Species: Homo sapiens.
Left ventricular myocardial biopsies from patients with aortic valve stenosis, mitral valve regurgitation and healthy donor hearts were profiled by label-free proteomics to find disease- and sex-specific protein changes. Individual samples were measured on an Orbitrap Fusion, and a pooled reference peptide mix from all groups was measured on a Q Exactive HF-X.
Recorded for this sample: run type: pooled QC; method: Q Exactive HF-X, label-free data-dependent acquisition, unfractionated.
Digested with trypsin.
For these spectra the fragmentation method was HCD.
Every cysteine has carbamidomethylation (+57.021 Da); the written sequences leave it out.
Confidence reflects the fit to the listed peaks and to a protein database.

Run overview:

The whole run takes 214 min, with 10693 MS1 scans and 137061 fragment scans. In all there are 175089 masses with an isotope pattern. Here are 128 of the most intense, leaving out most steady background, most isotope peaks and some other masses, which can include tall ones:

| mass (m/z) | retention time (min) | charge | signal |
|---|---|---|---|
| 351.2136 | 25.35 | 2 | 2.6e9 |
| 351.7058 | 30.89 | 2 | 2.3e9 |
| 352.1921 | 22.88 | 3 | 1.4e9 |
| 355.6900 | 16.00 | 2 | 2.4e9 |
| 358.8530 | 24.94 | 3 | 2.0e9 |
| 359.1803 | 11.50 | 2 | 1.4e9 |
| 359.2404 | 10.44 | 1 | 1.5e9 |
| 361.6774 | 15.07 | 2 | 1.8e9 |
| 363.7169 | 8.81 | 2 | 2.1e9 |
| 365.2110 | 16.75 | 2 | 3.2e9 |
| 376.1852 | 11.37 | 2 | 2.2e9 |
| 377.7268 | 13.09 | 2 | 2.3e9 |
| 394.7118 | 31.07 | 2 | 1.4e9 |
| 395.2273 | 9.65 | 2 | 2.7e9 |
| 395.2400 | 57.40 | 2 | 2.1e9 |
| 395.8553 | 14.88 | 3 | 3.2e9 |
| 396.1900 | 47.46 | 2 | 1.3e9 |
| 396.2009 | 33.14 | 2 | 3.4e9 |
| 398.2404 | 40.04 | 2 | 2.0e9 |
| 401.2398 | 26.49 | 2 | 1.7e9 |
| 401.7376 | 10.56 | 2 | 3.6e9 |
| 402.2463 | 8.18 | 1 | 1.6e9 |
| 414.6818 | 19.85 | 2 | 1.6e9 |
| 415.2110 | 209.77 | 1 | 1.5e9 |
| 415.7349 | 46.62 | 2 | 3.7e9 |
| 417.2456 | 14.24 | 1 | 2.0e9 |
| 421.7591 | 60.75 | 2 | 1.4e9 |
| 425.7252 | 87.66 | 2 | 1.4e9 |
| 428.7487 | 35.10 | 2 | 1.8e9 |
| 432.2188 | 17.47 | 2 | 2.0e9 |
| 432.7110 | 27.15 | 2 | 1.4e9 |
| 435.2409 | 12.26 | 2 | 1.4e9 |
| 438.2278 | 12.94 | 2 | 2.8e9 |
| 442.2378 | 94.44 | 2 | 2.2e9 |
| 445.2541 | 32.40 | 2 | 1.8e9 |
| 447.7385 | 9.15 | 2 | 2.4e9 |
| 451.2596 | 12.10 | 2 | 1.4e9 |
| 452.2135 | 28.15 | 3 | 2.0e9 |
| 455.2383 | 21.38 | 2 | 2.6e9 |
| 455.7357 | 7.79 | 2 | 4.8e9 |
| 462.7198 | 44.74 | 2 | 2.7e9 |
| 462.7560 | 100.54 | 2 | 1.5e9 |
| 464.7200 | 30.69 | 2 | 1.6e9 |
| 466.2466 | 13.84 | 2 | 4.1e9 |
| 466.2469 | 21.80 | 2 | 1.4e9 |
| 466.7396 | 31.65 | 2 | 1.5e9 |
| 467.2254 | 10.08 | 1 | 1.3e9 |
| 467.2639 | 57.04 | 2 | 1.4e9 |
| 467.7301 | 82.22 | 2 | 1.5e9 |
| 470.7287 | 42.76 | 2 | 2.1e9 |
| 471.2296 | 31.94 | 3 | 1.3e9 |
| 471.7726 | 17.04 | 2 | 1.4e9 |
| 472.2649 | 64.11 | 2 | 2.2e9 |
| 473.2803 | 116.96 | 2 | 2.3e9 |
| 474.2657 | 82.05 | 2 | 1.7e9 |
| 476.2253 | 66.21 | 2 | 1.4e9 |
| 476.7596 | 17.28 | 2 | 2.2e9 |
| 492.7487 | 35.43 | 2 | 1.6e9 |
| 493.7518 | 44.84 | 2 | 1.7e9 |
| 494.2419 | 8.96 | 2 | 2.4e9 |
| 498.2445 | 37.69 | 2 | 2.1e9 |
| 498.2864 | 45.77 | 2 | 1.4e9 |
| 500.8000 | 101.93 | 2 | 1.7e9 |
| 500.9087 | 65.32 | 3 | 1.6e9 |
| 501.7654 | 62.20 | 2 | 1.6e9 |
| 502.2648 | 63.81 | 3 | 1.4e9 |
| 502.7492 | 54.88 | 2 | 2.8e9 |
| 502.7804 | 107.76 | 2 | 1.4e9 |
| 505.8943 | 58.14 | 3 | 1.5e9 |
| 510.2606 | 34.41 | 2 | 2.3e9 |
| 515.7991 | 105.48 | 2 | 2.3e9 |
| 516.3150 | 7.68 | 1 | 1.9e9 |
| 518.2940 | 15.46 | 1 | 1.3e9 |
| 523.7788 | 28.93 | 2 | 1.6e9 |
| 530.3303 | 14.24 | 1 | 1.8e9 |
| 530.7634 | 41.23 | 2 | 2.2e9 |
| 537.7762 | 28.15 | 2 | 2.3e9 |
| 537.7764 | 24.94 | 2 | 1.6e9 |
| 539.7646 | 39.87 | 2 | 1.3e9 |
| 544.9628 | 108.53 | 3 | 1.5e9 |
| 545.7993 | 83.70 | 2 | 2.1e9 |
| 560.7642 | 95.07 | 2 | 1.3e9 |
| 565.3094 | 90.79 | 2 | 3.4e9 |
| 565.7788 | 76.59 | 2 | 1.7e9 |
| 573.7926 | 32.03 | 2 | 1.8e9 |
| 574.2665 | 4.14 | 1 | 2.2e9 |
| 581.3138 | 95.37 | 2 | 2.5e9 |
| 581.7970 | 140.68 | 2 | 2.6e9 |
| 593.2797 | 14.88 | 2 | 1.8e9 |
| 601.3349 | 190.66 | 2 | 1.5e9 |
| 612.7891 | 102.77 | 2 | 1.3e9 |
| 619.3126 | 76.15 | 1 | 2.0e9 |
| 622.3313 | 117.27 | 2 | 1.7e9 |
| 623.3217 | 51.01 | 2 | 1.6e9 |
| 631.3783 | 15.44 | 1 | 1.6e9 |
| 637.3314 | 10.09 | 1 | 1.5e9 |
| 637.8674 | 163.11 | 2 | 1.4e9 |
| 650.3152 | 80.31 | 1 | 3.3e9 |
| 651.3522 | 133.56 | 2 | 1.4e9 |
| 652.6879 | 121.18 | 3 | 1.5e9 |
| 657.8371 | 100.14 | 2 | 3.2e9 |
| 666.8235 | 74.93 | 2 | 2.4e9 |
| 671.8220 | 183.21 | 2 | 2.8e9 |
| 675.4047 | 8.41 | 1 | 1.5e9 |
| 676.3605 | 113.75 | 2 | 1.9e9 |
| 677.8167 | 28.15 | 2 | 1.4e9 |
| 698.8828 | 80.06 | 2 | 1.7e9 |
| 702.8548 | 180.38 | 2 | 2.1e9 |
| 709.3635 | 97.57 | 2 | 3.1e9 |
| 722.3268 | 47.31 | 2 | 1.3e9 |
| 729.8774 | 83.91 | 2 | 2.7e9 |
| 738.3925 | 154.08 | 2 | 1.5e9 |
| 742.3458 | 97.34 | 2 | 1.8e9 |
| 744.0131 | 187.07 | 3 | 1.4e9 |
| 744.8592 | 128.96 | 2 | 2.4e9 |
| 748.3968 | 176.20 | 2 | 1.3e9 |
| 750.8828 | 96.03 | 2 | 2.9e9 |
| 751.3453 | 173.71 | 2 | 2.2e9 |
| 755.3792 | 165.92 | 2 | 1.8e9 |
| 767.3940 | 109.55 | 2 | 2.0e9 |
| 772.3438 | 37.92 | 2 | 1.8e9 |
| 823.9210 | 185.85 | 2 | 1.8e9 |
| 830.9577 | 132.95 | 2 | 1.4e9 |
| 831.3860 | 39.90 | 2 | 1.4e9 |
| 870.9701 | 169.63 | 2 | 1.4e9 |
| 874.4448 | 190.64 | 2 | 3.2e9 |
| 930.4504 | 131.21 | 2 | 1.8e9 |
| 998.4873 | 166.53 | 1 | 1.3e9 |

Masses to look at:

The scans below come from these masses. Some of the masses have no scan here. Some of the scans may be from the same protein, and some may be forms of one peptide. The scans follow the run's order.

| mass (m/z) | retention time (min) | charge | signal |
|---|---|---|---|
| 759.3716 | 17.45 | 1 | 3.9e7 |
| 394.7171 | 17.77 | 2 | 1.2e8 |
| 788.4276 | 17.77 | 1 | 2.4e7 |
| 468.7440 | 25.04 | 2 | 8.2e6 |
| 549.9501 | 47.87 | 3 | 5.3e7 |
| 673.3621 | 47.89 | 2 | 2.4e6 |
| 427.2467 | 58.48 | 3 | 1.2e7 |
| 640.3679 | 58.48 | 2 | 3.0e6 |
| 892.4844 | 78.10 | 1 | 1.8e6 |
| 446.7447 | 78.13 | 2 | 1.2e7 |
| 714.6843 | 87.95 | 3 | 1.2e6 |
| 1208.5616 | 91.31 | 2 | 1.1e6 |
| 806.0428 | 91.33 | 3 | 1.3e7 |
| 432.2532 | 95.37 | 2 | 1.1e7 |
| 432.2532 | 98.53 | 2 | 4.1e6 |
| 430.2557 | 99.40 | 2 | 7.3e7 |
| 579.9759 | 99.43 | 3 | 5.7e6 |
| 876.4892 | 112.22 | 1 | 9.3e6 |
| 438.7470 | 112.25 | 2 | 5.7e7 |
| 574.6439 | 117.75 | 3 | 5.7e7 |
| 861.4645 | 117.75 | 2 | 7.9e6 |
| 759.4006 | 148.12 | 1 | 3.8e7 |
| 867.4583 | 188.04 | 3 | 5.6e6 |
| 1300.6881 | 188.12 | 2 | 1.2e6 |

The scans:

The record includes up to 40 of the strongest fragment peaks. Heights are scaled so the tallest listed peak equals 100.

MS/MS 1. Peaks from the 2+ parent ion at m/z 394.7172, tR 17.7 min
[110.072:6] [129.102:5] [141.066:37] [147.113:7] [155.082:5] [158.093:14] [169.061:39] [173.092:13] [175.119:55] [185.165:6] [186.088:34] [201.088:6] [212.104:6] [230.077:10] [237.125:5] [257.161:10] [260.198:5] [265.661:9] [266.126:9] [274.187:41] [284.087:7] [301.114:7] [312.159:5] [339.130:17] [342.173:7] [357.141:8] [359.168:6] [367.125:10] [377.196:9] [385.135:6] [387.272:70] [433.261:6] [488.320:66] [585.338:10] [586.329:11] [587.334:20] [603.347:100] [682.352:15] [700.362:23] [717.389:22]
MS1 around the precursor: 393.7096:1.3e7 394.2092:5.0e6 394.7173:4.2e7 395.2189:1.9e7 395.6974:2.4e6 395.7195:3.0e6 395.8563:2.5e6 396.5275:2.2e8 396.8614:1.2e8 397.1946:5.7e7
Marked peaks: 175.12 is y1 +R, 274.19 is y2 +V, 387.27 is y3 +L, 488.32 is y4 +T, 603.35 is y5 +D, 717.39 is y6 +N, 186.09 is b2 +AN, 301.11 is b3 +D, 257.16 is y2-NH3, 585.34 is y5-H2O, 700.36 is y6-NH3, 169.06 is b2-NH3, 284.09 is b3-NH3, 385.14 is b4-NH3, 158.09 is a2, 230.08 is internal ND
Candidate: ANDTLVR, 99%

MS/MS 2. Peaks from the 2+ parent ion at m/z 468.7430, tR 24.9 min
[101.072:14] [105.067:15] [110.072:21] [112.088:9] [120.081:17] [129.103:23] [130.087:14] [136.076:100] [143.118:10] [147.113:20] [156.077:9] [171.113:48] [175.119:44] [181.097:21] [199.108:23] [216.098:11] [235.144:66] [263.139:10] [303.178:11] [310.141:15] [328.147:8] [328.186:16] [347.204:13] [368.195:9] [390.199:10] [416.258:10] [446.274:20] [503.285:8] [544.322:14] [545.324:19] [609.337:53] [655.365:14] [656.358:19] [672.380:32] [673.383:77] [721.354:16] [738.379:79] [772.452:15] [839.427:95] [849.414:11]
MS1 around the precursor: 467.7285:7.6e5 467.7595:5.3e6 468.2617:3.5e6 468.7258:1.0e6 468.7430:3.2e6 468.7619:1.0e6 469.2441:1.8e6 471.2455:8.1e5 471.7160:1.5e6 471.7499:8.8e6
Marked peaks: 175.12 is y1 +R, 347.20 is y3 +TA, 446.27 is y4 +V, 609.34 is y5 +Y, 738.38 is y6 +E, 839.43 is y7 +T, 199.11 is b2 +PT, 721.35 is y6-NH3, 181.10 is b2-H2O, 310.14 is b3-H2O, 171.11 is a2, 235.14 is internal YV-CO, 263.14 is internal YV, 112.09 is immonium R-NH3, 136.08 is immonium Y
Candidate: PTEYVTAR, 99%

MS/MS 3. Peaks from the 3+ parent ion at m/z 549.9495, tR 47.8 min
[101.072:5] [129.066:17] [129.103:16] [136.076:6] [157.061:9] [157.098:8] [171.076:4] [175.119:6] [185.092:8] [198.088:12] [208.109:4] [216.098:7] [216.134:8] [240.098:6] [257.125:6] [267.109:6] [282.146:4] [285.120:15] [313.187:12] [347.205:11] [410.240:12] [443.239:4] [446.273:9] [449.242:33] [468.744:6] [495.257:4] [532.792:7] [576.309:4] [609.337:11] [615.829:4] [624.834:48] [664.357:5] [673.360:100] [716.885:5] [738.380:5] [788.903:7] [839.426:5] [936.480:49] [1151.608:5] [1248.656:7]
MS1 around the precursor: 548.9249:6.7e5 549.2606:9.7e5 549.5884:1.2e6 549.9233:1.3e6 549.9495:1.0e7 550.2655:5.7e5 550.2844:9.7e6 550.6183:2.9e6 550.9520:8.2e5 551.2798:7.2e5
Relative to scan 2, the neutral mass is about 711.36 Da heavier. Recurring here: scan 2's y1, y3, y4, y5, y6 and y7.
Marked peaks: 175.12 is y1 +R, 347.21 is y3 +TA, 446.27 is y4 +V, 609.34 is y5 +Y, 738.38 is y6 +E, 839.43 is y7 +T, 936.48 is y8 +P, 468.74 is y8++, 532.79 is y9++ +K, 1151.61 is y10 +S, 576.31 is y10++, 1248.66 is y11 +P, 624.83 is y11++, 673.36 is y12++ +P, 788.90 is y15++ +GSS, 129.07 is b2 +AG, 216.10 is b3 +S, 615.83 is y11-H2O++, 664.36 is y12-H2O++, 198.09 is b3-H2O, 285.12 is b4-H2O, 101.07 is a2, 157.10 is internal SP-CO, 185.09 is internal SP, 216.13 is internal SK, 282.15 is internal SPP, 313.19 is internal PSK, 410.24 is internal PPSK, 136.08 is immonium Y
Candidate: AGSSPPSKPTEYVTAR, 99%

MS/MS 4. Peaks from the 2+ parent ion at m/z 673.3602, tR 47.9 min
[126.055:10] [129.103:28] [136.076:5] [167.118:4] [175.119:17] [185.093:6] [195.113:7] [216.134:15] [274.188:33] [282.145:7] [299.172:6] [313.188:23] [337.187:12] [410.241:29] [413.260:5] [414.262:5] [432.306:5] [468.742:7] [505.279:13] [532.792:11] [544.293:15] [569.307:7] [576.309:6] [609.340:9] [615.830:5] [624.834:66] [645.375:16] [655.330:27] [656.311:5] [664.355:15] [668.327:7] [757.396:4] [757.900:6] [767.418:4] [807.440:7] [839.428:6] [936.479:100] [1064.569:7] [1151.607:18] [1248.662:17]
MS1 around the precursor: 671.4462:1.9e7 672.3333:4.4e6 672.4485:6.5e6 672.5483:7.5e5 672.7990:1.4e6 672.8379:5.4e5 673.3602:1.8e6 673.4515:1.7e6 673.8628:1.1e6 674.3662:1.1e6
Relative to scan 3, this peptide measures about 302.12 Da lighter. The two peak together, so the shorter may have broken off the longer in the ion source. Recurring here: scan 3's y7, y8, y8++, y9++, y10, y10++, y11 and y11++.
Marked peaks: 175.12 is y1 +R, 609.34 is y5, 839.43 is y7 +TE, 936.48 is y8 +P, 468.74 is y8++, 1064.57 is y9 +K, 532.79 is y9++, 1151.61 is y10 +S, 576.31 is y10++, 1248.66 is y11 +P, 624.83 is y11++, 195.11 is b2 +PP, 282.15 is b3 +S, 410.24 is b4 +K, 615.83 is y11-H2O++, 167.12 is a2, 664.36 is p-H2O++, 185.09 is internal PS, 216.13 is internal SK, 313.19 is internal PSK, 136.08 is immonium Y
Candidate: PPSKPTEYVTAR, 99%

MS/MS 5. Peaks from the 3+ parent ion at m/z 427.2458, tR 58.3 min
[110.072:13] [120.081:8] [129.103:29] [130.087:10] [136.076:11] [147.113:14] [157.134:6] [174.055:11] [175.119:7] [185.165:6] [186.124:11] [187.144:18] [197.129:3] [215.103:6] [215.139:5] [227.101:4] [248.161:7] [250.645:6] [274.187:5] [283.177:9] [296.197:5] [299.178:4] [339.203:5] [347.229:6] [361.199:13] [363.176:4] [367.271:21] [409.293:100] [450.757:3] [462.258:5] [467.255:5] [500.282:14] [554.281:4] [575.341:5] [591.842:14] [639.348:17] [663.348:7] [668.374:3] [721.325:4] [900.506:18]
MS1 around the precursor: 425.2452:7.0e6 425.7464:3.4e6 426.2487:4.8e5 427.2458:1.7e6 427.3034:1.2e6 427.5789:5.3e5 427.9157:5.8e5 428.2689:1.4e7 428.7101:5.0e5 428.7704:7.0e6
Marked peaks: 147.11 is y1 +K, 248.16 is y2 +T, 347.23 is y3 +V, 462.26 is y4 +D, 575.34 is y5 +I, 900.51 is y8 +PEV, 450.76 is y8++, 591.84 is y11++ +PGK, 467.26 is b9++, 129.10 is y1-H2O, 130.09 is y1-NH3
Candidate: PPGKPEVIDVTK, 99%

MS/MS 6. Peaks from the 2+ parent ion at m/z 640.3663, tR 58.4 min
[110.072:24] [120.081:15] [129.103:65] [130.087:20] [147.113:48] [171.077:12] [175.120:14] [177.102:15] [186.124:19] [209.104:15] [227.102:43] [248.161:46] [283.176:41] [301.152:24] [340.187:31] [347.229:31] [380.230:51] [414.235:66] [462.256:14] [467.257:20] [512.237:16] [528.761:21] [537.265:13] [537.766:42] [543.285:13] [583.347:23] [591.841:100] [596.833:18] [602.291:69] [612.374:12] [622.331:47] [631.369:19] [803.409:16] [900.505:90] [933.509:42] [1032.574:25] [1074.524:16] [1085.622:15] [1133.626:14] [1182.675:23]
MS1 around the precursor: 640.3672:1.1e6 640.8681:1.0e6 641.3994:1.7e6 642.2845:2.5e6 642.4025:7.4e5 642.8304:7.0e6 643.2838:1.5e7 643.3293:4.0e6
Same neutral mass as scan 5, at another charge and at about the same time. The peaks in common include scan 5's b9++, y1, y2, y3, y4, y8 and y11++.
Marked peaks: 147.11 is y1 +K, 248.16 is y2 +T, 347.23 is y3 +V, 462.26 is y4 +D, 900.51 is y8, 1085.62 is y10 +GK, 1182.68 is y11 +P, 591.84 is y11++, 380.23 is b4, 933.51 is b9, 467.26 is b9++, 1032.57 is b10 +V, 1133.63 is b11 +T, 129.10 is y1-H2O, 130.09 is y1-NH3, 177.10 is b2-H2O, 186.12 is internal GK, 227.10 is internal PE, 283.18 is internal PGK
Candidate: PPGKPEVIDVTK, 99%

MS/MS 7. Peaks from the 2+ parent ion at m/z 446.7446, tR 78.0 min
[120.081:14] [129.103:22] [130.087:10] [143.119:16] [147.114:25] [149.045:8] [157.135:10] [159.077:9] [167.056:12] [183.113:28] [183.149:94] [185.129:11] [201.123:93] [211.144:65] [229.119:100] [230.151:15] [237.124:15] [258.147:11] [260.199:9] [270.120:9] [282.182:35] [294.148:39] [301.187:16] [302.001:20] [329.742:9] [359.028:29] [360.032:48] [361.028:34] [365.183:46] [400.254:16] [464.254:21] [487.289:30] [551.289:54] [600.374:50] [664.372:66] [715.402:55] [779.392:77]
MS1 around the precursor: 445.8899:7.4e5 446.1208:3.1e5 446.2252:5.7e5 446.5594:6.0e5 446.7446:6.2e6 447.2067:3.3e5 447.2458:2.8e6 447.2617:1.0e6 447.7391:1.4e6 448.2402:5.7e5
Marked peaks: 147.11 is y1 +K, 294.15 is y2 +M[+15.9949], 365.18 is y3 +A, 464.25 is y4 +V, 551.29 is y5 +S, 664.37 is y6 +L, 779.39 is y7 +D, 229.12 is b2 +ID, 129.10 is y1-H2O, 130.09 is y1-NH3, 230.15 is y2-CH4SO, 301.19 is y3-CH4SO, 400.25 is y4-CH4SO, 487.29 is y5-CH4SO, 600.37 is y6-CH4SO, 715.40 is y7-CH4SO, 201.12 is a2, 258.15 is internal SVA
Candidate: IDLSVAM[+15.9949]K, 98%

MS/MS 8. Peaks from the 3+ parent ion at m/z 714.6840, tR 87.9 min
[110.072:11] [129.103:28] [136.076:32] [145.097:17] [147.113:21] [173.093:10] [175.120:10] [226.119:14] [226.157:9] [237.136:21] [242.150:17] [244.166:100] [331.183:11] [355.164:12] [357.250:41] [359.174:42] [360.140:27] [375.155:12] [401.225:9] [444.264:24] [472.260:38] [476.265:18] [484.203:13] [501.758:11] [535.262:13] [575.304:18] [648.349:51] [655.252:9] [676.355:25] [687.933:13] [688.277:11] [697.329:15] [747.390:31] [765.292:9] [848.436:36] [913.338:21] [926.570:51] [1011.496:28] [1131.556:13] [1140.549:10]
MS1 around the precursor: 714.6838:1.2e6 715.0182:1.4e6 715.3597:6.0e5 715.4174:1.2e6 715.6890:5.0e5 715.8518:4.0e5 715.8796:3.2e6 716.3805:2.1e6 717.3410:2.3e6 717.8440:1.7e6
Marked peaks: 147.11 is y1 +K, 575.30 is y5, 676.36 is y6 +T, 747.39 is y7 +A, 848.44 is y8 +T, 1011.50 is y9 +Y, 1140.55 is y10 +E, 173.09 is b2 +TA, 535.26 is b5 +PHQ, 648.35 is b6 +I, 501.76 is b9++ +PQE, 1131.56 is b10 +E, 129.10 is y1-H2O, 145.10 is a2, 242.15 is a3, 355.16 is internal PQE, 476.27 is internal PHQI, 484.20 is internal PQEE, 110.07 is immonium H, 136.08 is immonium Y
Candidate: TAPHQIPQEEYTATGLEEK, 99%

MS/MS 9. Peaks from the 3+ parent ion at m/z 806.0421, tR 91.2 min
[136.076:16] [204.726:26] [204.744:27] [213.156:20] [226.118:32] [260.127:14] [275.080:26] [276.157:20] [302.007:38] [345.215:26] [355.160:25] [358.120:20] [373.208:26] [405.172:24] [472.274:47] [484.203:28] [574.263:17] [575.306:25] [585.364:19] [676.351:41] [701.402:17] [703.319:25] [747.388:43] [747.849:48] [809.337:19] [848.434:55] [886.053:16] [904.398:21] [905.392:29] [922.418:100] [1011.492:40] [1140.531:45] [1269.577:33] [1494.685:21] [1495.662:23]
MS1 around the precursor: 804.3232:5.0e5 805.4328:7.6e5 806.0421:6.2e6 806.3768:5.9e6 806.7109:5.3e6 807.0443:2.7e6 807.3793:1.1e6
Relative to scan 8, this peptide measures about 274.07 Da heavier. Shared peaks include scan 8's y5, y6, y7, y8, y9 and y10. Shifted by that mass: scan 8's b5 to 809.34 (b7 here), b6 to 922.42 (b8 here).
Marked peaks: 276.16 is y2 +EK, 575.31 is y5 +GLE, 676.35 is y6 +T, 747.39 is y7 +A, 848.43 is y8 +T, 1011.49 is y9 +Y, 1140.53 is y10 +E, 1269.58 is y11 +E, 1494.69 is y13 +PQ, 747.85 is y13++, 275.08 is b2 +CN, 809.34 is b7, 405.17 is b7++, 922.42 is b8 +I, 574.26 is b10++ +PQ, 703.32 is b12++ +EE, 358.12 is b3-H2O, 904.40 is b8-H2O, 905.39 is b8-NH3, 226.12 is internal PQ, 355.16 is internal PQE, 484.20 is internal PQEE, 136.08 is immonium Y
Candidate: CNTAPHQIPQEEYTATGLEEK, 99%

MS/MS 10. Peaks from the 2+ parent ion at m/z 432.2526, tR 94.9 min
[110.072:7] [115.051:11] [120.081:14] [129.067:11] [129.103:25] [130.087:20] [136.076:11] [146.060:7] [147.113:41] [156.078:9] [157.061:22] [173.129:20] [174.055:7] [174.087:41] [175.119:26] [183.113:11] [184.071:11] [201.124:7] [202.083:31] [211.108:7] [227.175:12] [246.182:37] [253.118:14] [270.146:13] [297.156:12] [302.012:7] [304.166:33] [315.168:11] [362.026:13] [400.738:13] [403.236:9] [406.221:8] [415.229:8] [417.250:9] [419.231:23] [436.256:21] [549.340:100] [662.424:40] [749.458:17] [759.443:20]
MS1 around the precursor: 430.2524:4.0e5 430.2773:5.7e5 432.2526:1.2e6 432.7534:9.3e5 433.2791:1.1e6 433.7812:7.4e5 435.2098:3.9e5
Marked peaks: 147.11 is y1 +K, 246.18 is y2 +V, 436.26 is y3 +W[+3.9949], 549.34 is y4 +L, 662.42 is y5 +L, 749.46 is y6 +S, 202.08 is b2 +NS, 315.17 is b3 +L, 129.10 is y1-H2O, 130.09 is y1-NH3, 419.23 is y3-NH3, 184.07 is b2-H2O, 297.16 is b3-H2O, 174.09 is a2, 173.13 is internal SL-CO, 183.11 is internal SL-H2O, 201.12 is internal SL, 227.18 is internal LL, 304.17 is internal LW[+3.9949], 403.24 is internal LW[+3.9949]V, 417.25 is internal LLW[+3.9949]
Candidate: NSLLW[+3.9949]VK, 45% or NSILW[+3.9949]VK, 45%
I/L variants: identical fragment masses.

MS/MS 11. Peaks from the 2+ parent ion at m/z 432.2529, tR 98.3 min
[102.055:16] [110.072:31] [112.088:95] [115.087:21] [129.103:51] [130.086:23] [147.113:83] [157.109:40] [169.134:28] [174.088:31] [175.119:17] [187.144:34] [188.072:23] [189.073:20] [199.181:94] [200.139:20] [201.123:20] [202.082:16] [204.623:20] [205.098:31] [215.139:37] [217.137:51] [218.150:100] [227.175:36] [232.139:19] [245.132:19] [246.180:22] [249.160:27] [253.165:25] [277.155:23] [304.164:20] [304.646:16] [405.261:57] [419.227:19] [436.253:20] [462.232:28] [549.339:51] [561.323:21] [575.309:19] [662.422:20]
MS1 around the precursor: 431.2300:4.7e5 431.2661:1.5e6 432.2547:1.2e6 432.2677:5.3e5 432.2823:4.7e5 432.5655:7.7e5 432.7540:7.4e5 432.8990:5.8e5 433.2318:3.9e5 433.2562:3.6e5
Marked peaks: 147.11 is y1 +K, 246.18 is y2 +V, 436.25 is y3 +W[+3.9949], 549.34 is y4 +L, 662.42 is y5 +L, 202.08 is b2 +NS, 129.10 is y1-H2O, 130.09 is y1-NH3, 419.23 is y3-NH3, 174.09 is a2
Candidate: NSLLW[+3.9949]VK, 45% or NSILW[+3.9949]VK, 45%
I/L variants: identical fragment masses.

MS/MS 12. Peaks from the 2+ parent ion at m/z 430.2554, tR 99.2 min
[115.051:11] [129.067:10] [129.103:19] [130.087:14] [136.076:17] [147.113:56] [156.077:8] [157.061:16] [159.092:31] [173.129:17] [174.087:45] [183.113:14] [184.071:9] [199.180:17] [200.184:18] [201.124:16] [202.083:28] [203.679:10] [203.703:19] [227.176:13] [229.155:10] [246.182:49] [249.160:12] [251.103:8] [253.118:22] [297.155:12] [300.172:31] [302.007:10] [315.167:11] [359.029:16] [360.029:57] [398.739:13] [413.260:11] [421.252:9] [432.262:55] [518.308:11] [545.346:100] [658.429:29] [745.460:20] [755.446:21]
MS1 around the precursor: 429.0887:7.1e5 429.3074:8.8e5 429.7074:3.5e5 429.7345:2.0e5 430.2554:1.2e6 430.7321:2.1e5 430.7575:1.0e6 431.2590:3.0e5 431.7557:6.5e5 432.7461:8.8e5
Marked peaks: 147.11 is y1 +K, 246.18 is y2 +V, 432.26 is y3 +W, 545.35 is y4 +L, 658.43 is y5 +L, 745.46 is y6 +S, 202.08 is b2 +NS, 315.17 is b3 +L, 129.10 is y1-H2O, 130.09 is y1-NH3, 229.16 is y2-NH3, 184.07 is b2-H2O, 297.16 is b3-H2O, 174.09 is a2, 421.25 is p-H2O++, 173.13 is internal SL-CO, 183.11 is internal SL-H2O, 199.18 is internal LL-CO, 201.12 is internal SL, 227.18 is internal LL, 300.17 is internal LW, 159.09 is immonium W
Candidate: NSLLWVK, 50% or NSILWVK, 50%
I/L variants: identical fragment masses.

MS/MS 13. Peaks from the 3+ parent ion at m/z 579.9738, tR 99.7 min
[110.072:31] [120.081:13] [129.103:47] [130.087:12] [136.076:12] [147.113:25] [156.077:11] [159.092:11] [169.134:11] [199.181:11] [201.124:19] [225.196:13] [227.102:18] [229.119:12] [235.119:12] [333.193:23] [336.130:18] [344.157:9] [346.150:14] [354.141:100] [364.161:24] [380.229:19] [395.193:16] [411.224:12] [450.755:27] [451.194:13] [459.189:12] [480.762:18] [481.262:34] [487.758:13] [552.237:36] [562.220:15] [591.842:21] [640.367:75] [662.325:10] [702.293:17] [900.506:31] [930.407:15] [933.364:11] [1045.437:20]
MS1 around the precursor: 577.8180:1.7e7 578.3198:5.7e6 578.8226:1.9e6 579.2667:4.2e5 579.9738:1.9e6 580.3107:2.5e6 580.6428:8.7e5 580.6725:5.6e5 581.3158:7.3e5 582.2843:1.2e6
Relative to scan 6, the neutral mass is about 458.18 Da heavier. Shared peaks include scan 6's y1, y8 and y11++.
Marked peaks: 147.11 is y1 +K, 900.51 is y8, 450.76 is y8++, 591.84 is y11++ +PGK, 640.37 is y12++ +P, 459.19 is b4, 129.10 is y1-H2O, 130.09 is y1-NH3, 395.19 is b4-CH4SO, 380.23 is internal PPGK
Candidate: M[+15.9949]PVDPPGKPEVIDVTK, 90%

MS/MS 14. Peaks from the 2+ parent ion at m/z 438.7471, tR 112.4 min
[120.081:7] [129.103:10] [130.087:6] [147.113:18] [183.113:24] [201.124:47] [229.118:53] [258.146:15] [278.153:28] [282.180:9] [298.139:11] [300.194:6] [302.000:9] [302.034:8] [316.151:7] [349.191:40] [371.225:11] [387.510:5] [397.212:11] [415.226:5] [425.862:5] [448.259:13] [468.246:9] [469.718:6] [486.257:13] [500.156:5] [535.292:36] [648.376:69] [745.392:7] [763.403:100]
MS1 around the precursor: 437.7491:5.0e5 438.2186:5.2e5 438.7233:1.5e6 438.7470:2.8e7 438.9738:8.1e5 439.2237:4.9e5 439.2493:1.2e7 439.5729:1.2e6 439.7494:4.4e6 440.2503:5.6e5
Against scan 7, this peptide measures about 16.00 Da lighter. Shared peaks include that scan's b2 and y1. Moved by the same mass: that scan's y2 to 278.15, y3 to 349.19, y4 to 448.26, y5 to 535.29, y6 to 648.38.
Marked peaks: 147.11 is y1 +K, 278.15 is y2 +M, 349.19 is y3 +A, 448.26 is y4 +V, 535.29 is y5 +S, 648.38 is y6 +L, 763.40 is y7 +D, 229.12 is b2 +ID, 129.10 is y1-H2O, 130.09 is y1-NH3, 745.39 is y7-H2O, 201.12 is a2, 258.15 is internal SVA, 282.18 is internal LSV-H2O, 298.14 is internal DLS-H2O, 300.19 is internal LSV, 316.15 is internal DLS
Candidate: IDLSVAMK, 99%

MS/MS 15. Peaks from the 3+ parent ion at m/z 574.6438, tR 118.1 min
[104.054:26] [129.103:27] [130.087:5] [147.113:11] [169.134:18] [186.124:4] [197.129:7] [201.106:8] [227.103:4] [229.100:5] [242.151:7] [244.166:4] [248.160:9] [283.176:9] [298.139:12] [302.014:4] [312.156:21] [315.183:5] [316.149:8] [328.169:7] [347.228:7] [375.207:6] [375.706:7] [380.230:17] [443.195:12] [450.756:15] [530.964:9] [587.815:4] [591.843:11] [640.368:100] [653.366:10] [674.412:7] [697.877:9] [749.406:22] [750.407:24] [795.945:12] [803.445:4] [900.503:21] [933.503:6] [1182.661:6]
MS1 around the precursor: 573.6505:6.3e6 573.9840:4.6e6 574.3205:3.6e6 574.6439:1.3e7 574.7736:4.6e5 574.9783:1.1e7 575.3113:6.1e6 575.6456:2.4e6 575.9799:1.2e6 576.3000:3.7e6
Relative to scan 13, this peptide measures about 15.99 Da lighter. Shared peaks include that scan's y1, y8, y8++, y11++ and y12++. Shifted by that mass: that scan's b4 to 443.20.
Marked peaks: 147.11 is y1 +K, 248.16 is y2 +T, 347.23 is y3 +V, 674.41 is y6 +VID, 803.45 is y7 +E, 900.50 is y8 +P, 450.76 is y8++, 1182.66 is y11 +PGK, 591.84 is y11++, 640.37 is y12++ +P, 697.88 is y13++ +D, 795.95 is y15++ +PV, 530.96 is y15+++, 229.10 is b2 +MP, 328.17 is b3 +V, 443.20 is b4 +D, 129.10 is y1-H2O, 130.09 is y1-NH3, 201.11 is a2, 169.13 is internal PV-CO, 186.12 is internal GK, 197.13 is internal PV, 227.10 is internal PE, 283.18 is internal PGK, 298.14 is internal DVT-H2O, 312.16 is internal PVD, 316.15 is internal DVT, 380.23 is internal PPGK, 104.05 is immonium M
Candidate: MPVDPPGKPEVIDVTK, 99%

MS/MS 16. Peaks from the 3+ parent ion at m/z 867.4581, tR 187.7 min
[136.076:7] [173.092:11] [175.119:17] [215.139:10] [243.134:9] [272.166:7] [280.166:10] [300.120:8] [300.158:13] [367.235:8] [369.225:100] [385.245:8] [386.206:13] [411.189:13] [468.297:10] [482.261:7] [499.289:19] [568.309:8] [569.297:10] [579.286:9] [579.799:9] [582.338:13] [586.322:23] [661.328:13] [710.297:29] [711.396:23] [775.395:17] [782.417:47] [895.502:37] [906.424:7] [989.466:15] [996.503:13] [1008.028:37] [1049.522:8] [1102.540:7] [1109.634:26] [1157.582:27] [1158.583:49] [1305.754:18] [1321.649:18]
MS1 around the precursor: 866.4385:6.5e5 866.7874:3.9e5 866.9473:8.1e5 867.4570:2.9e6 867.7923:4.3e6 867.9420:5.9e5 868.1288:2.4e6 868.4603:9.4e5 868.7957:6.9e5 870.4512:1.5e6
Marked peaks: 175.12 is y1 +R, 369.23 is y3 +PP, 468.30 is y4 +V, 582.34 is y5 +N, 782.42 is y7 +AE, 895.50 is y8 +L, 1109.63 is y10 +TI, 1305.75 is y12 +PV, 1008.03 is y19++, 173.09 is b2 +TA, 386.21 is b4 +VN, 499.29 is b5 +I, 586.32 is b6 +S, 996.50 is b10, 482.26 is b5-NH3, 568.31 is b6-H2O, 569.30 is b6-NH3, 215.14 is internal TI, 300.12 is internal PSD, 411.19 is internal PPSE
Candidate: TAVNISPPSEPSDPVTILAENVPPR, 99%

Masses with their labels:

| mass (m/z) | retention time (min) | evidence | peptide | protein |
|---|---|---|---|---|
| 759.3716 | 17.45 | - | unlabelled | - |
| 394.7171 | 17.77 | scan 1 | ANDTLVR | TTN |
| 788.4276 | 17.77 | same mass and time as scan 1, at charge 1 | ANDTLVR | TTN |
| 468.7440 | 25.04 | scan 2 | PTEYVTAR | TTN |
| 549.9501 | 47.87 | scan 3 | AGSSPPSKPTEYVTAR | TTN |
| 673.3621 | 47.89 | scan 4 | PPSKPTEYVTAR | TTN |
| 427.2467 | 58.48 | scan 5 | PPGKPEVIDVTK | TTN |
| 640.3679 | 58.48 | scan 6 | PPGKPEVIDVTK | TTN |
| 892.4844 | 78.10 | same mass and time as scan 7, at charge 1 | IDLSVAM[+15.9949]K | TTN |
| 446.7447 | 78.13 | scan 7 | IDLSVAM[+15.9949]K | TTN |
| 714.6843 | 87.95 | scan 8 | TAPHQIPQEEYTATGLEEK | TTN |
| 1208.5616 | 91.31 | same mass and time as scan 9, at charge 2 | CNTAPHQIPQEEYTATGLEEK | TTN |
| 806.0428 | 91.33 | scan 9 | CNTAPHQIPQEEYTATGLEEK | TTN |
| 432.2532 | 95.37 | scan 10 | NSLLW[+3.9949]VK (I or L uncertain) | TTN (or a close relative) |
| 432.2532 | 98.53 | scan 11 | NSLLW[+3.9949]VK (I or L uncertain) | TTN (or a close relative) |
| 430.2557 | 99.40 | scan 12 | NSLLWVK (I or L uncertain) | TTN (or a close relative) |
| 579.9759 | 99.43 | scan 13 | M[+15.9949]PVDPPGKPEVIDVTK | TTN |
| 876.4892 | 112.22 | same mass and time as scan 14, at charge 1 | IDLSVAMK | TTN |
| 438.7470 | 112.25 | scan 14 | IDLSVAMK | TTN |
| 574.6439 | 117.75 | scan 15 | MPVDPPGKPEVIDVTK | TTN |
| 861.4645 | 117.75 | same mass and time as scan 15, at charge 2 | MPVDPPGKPEVIDVTK | TTN |
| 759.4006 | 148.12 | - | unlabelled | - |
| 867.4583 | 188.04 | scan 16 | TAVNISPPSEPSDPVTILAENVPPR | TTN |
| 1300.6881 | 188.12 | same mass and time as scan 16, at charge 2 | TAVNISPPSEPSDPVTILAENVPPR | TTN |

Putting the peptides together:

- Scans 1, 2, 3, 4, 5, 6, 7, 8, 9, 10, 11, 12, 13, 14, 15 and 16: 11 peptides of Titin (TTN, Q8WZ42). These scans cover residues 20061-20074, 20099-20130, 20166-20186 and 20197-20229 of its 34350 residues. 1 of the peptides could also come from a close relative.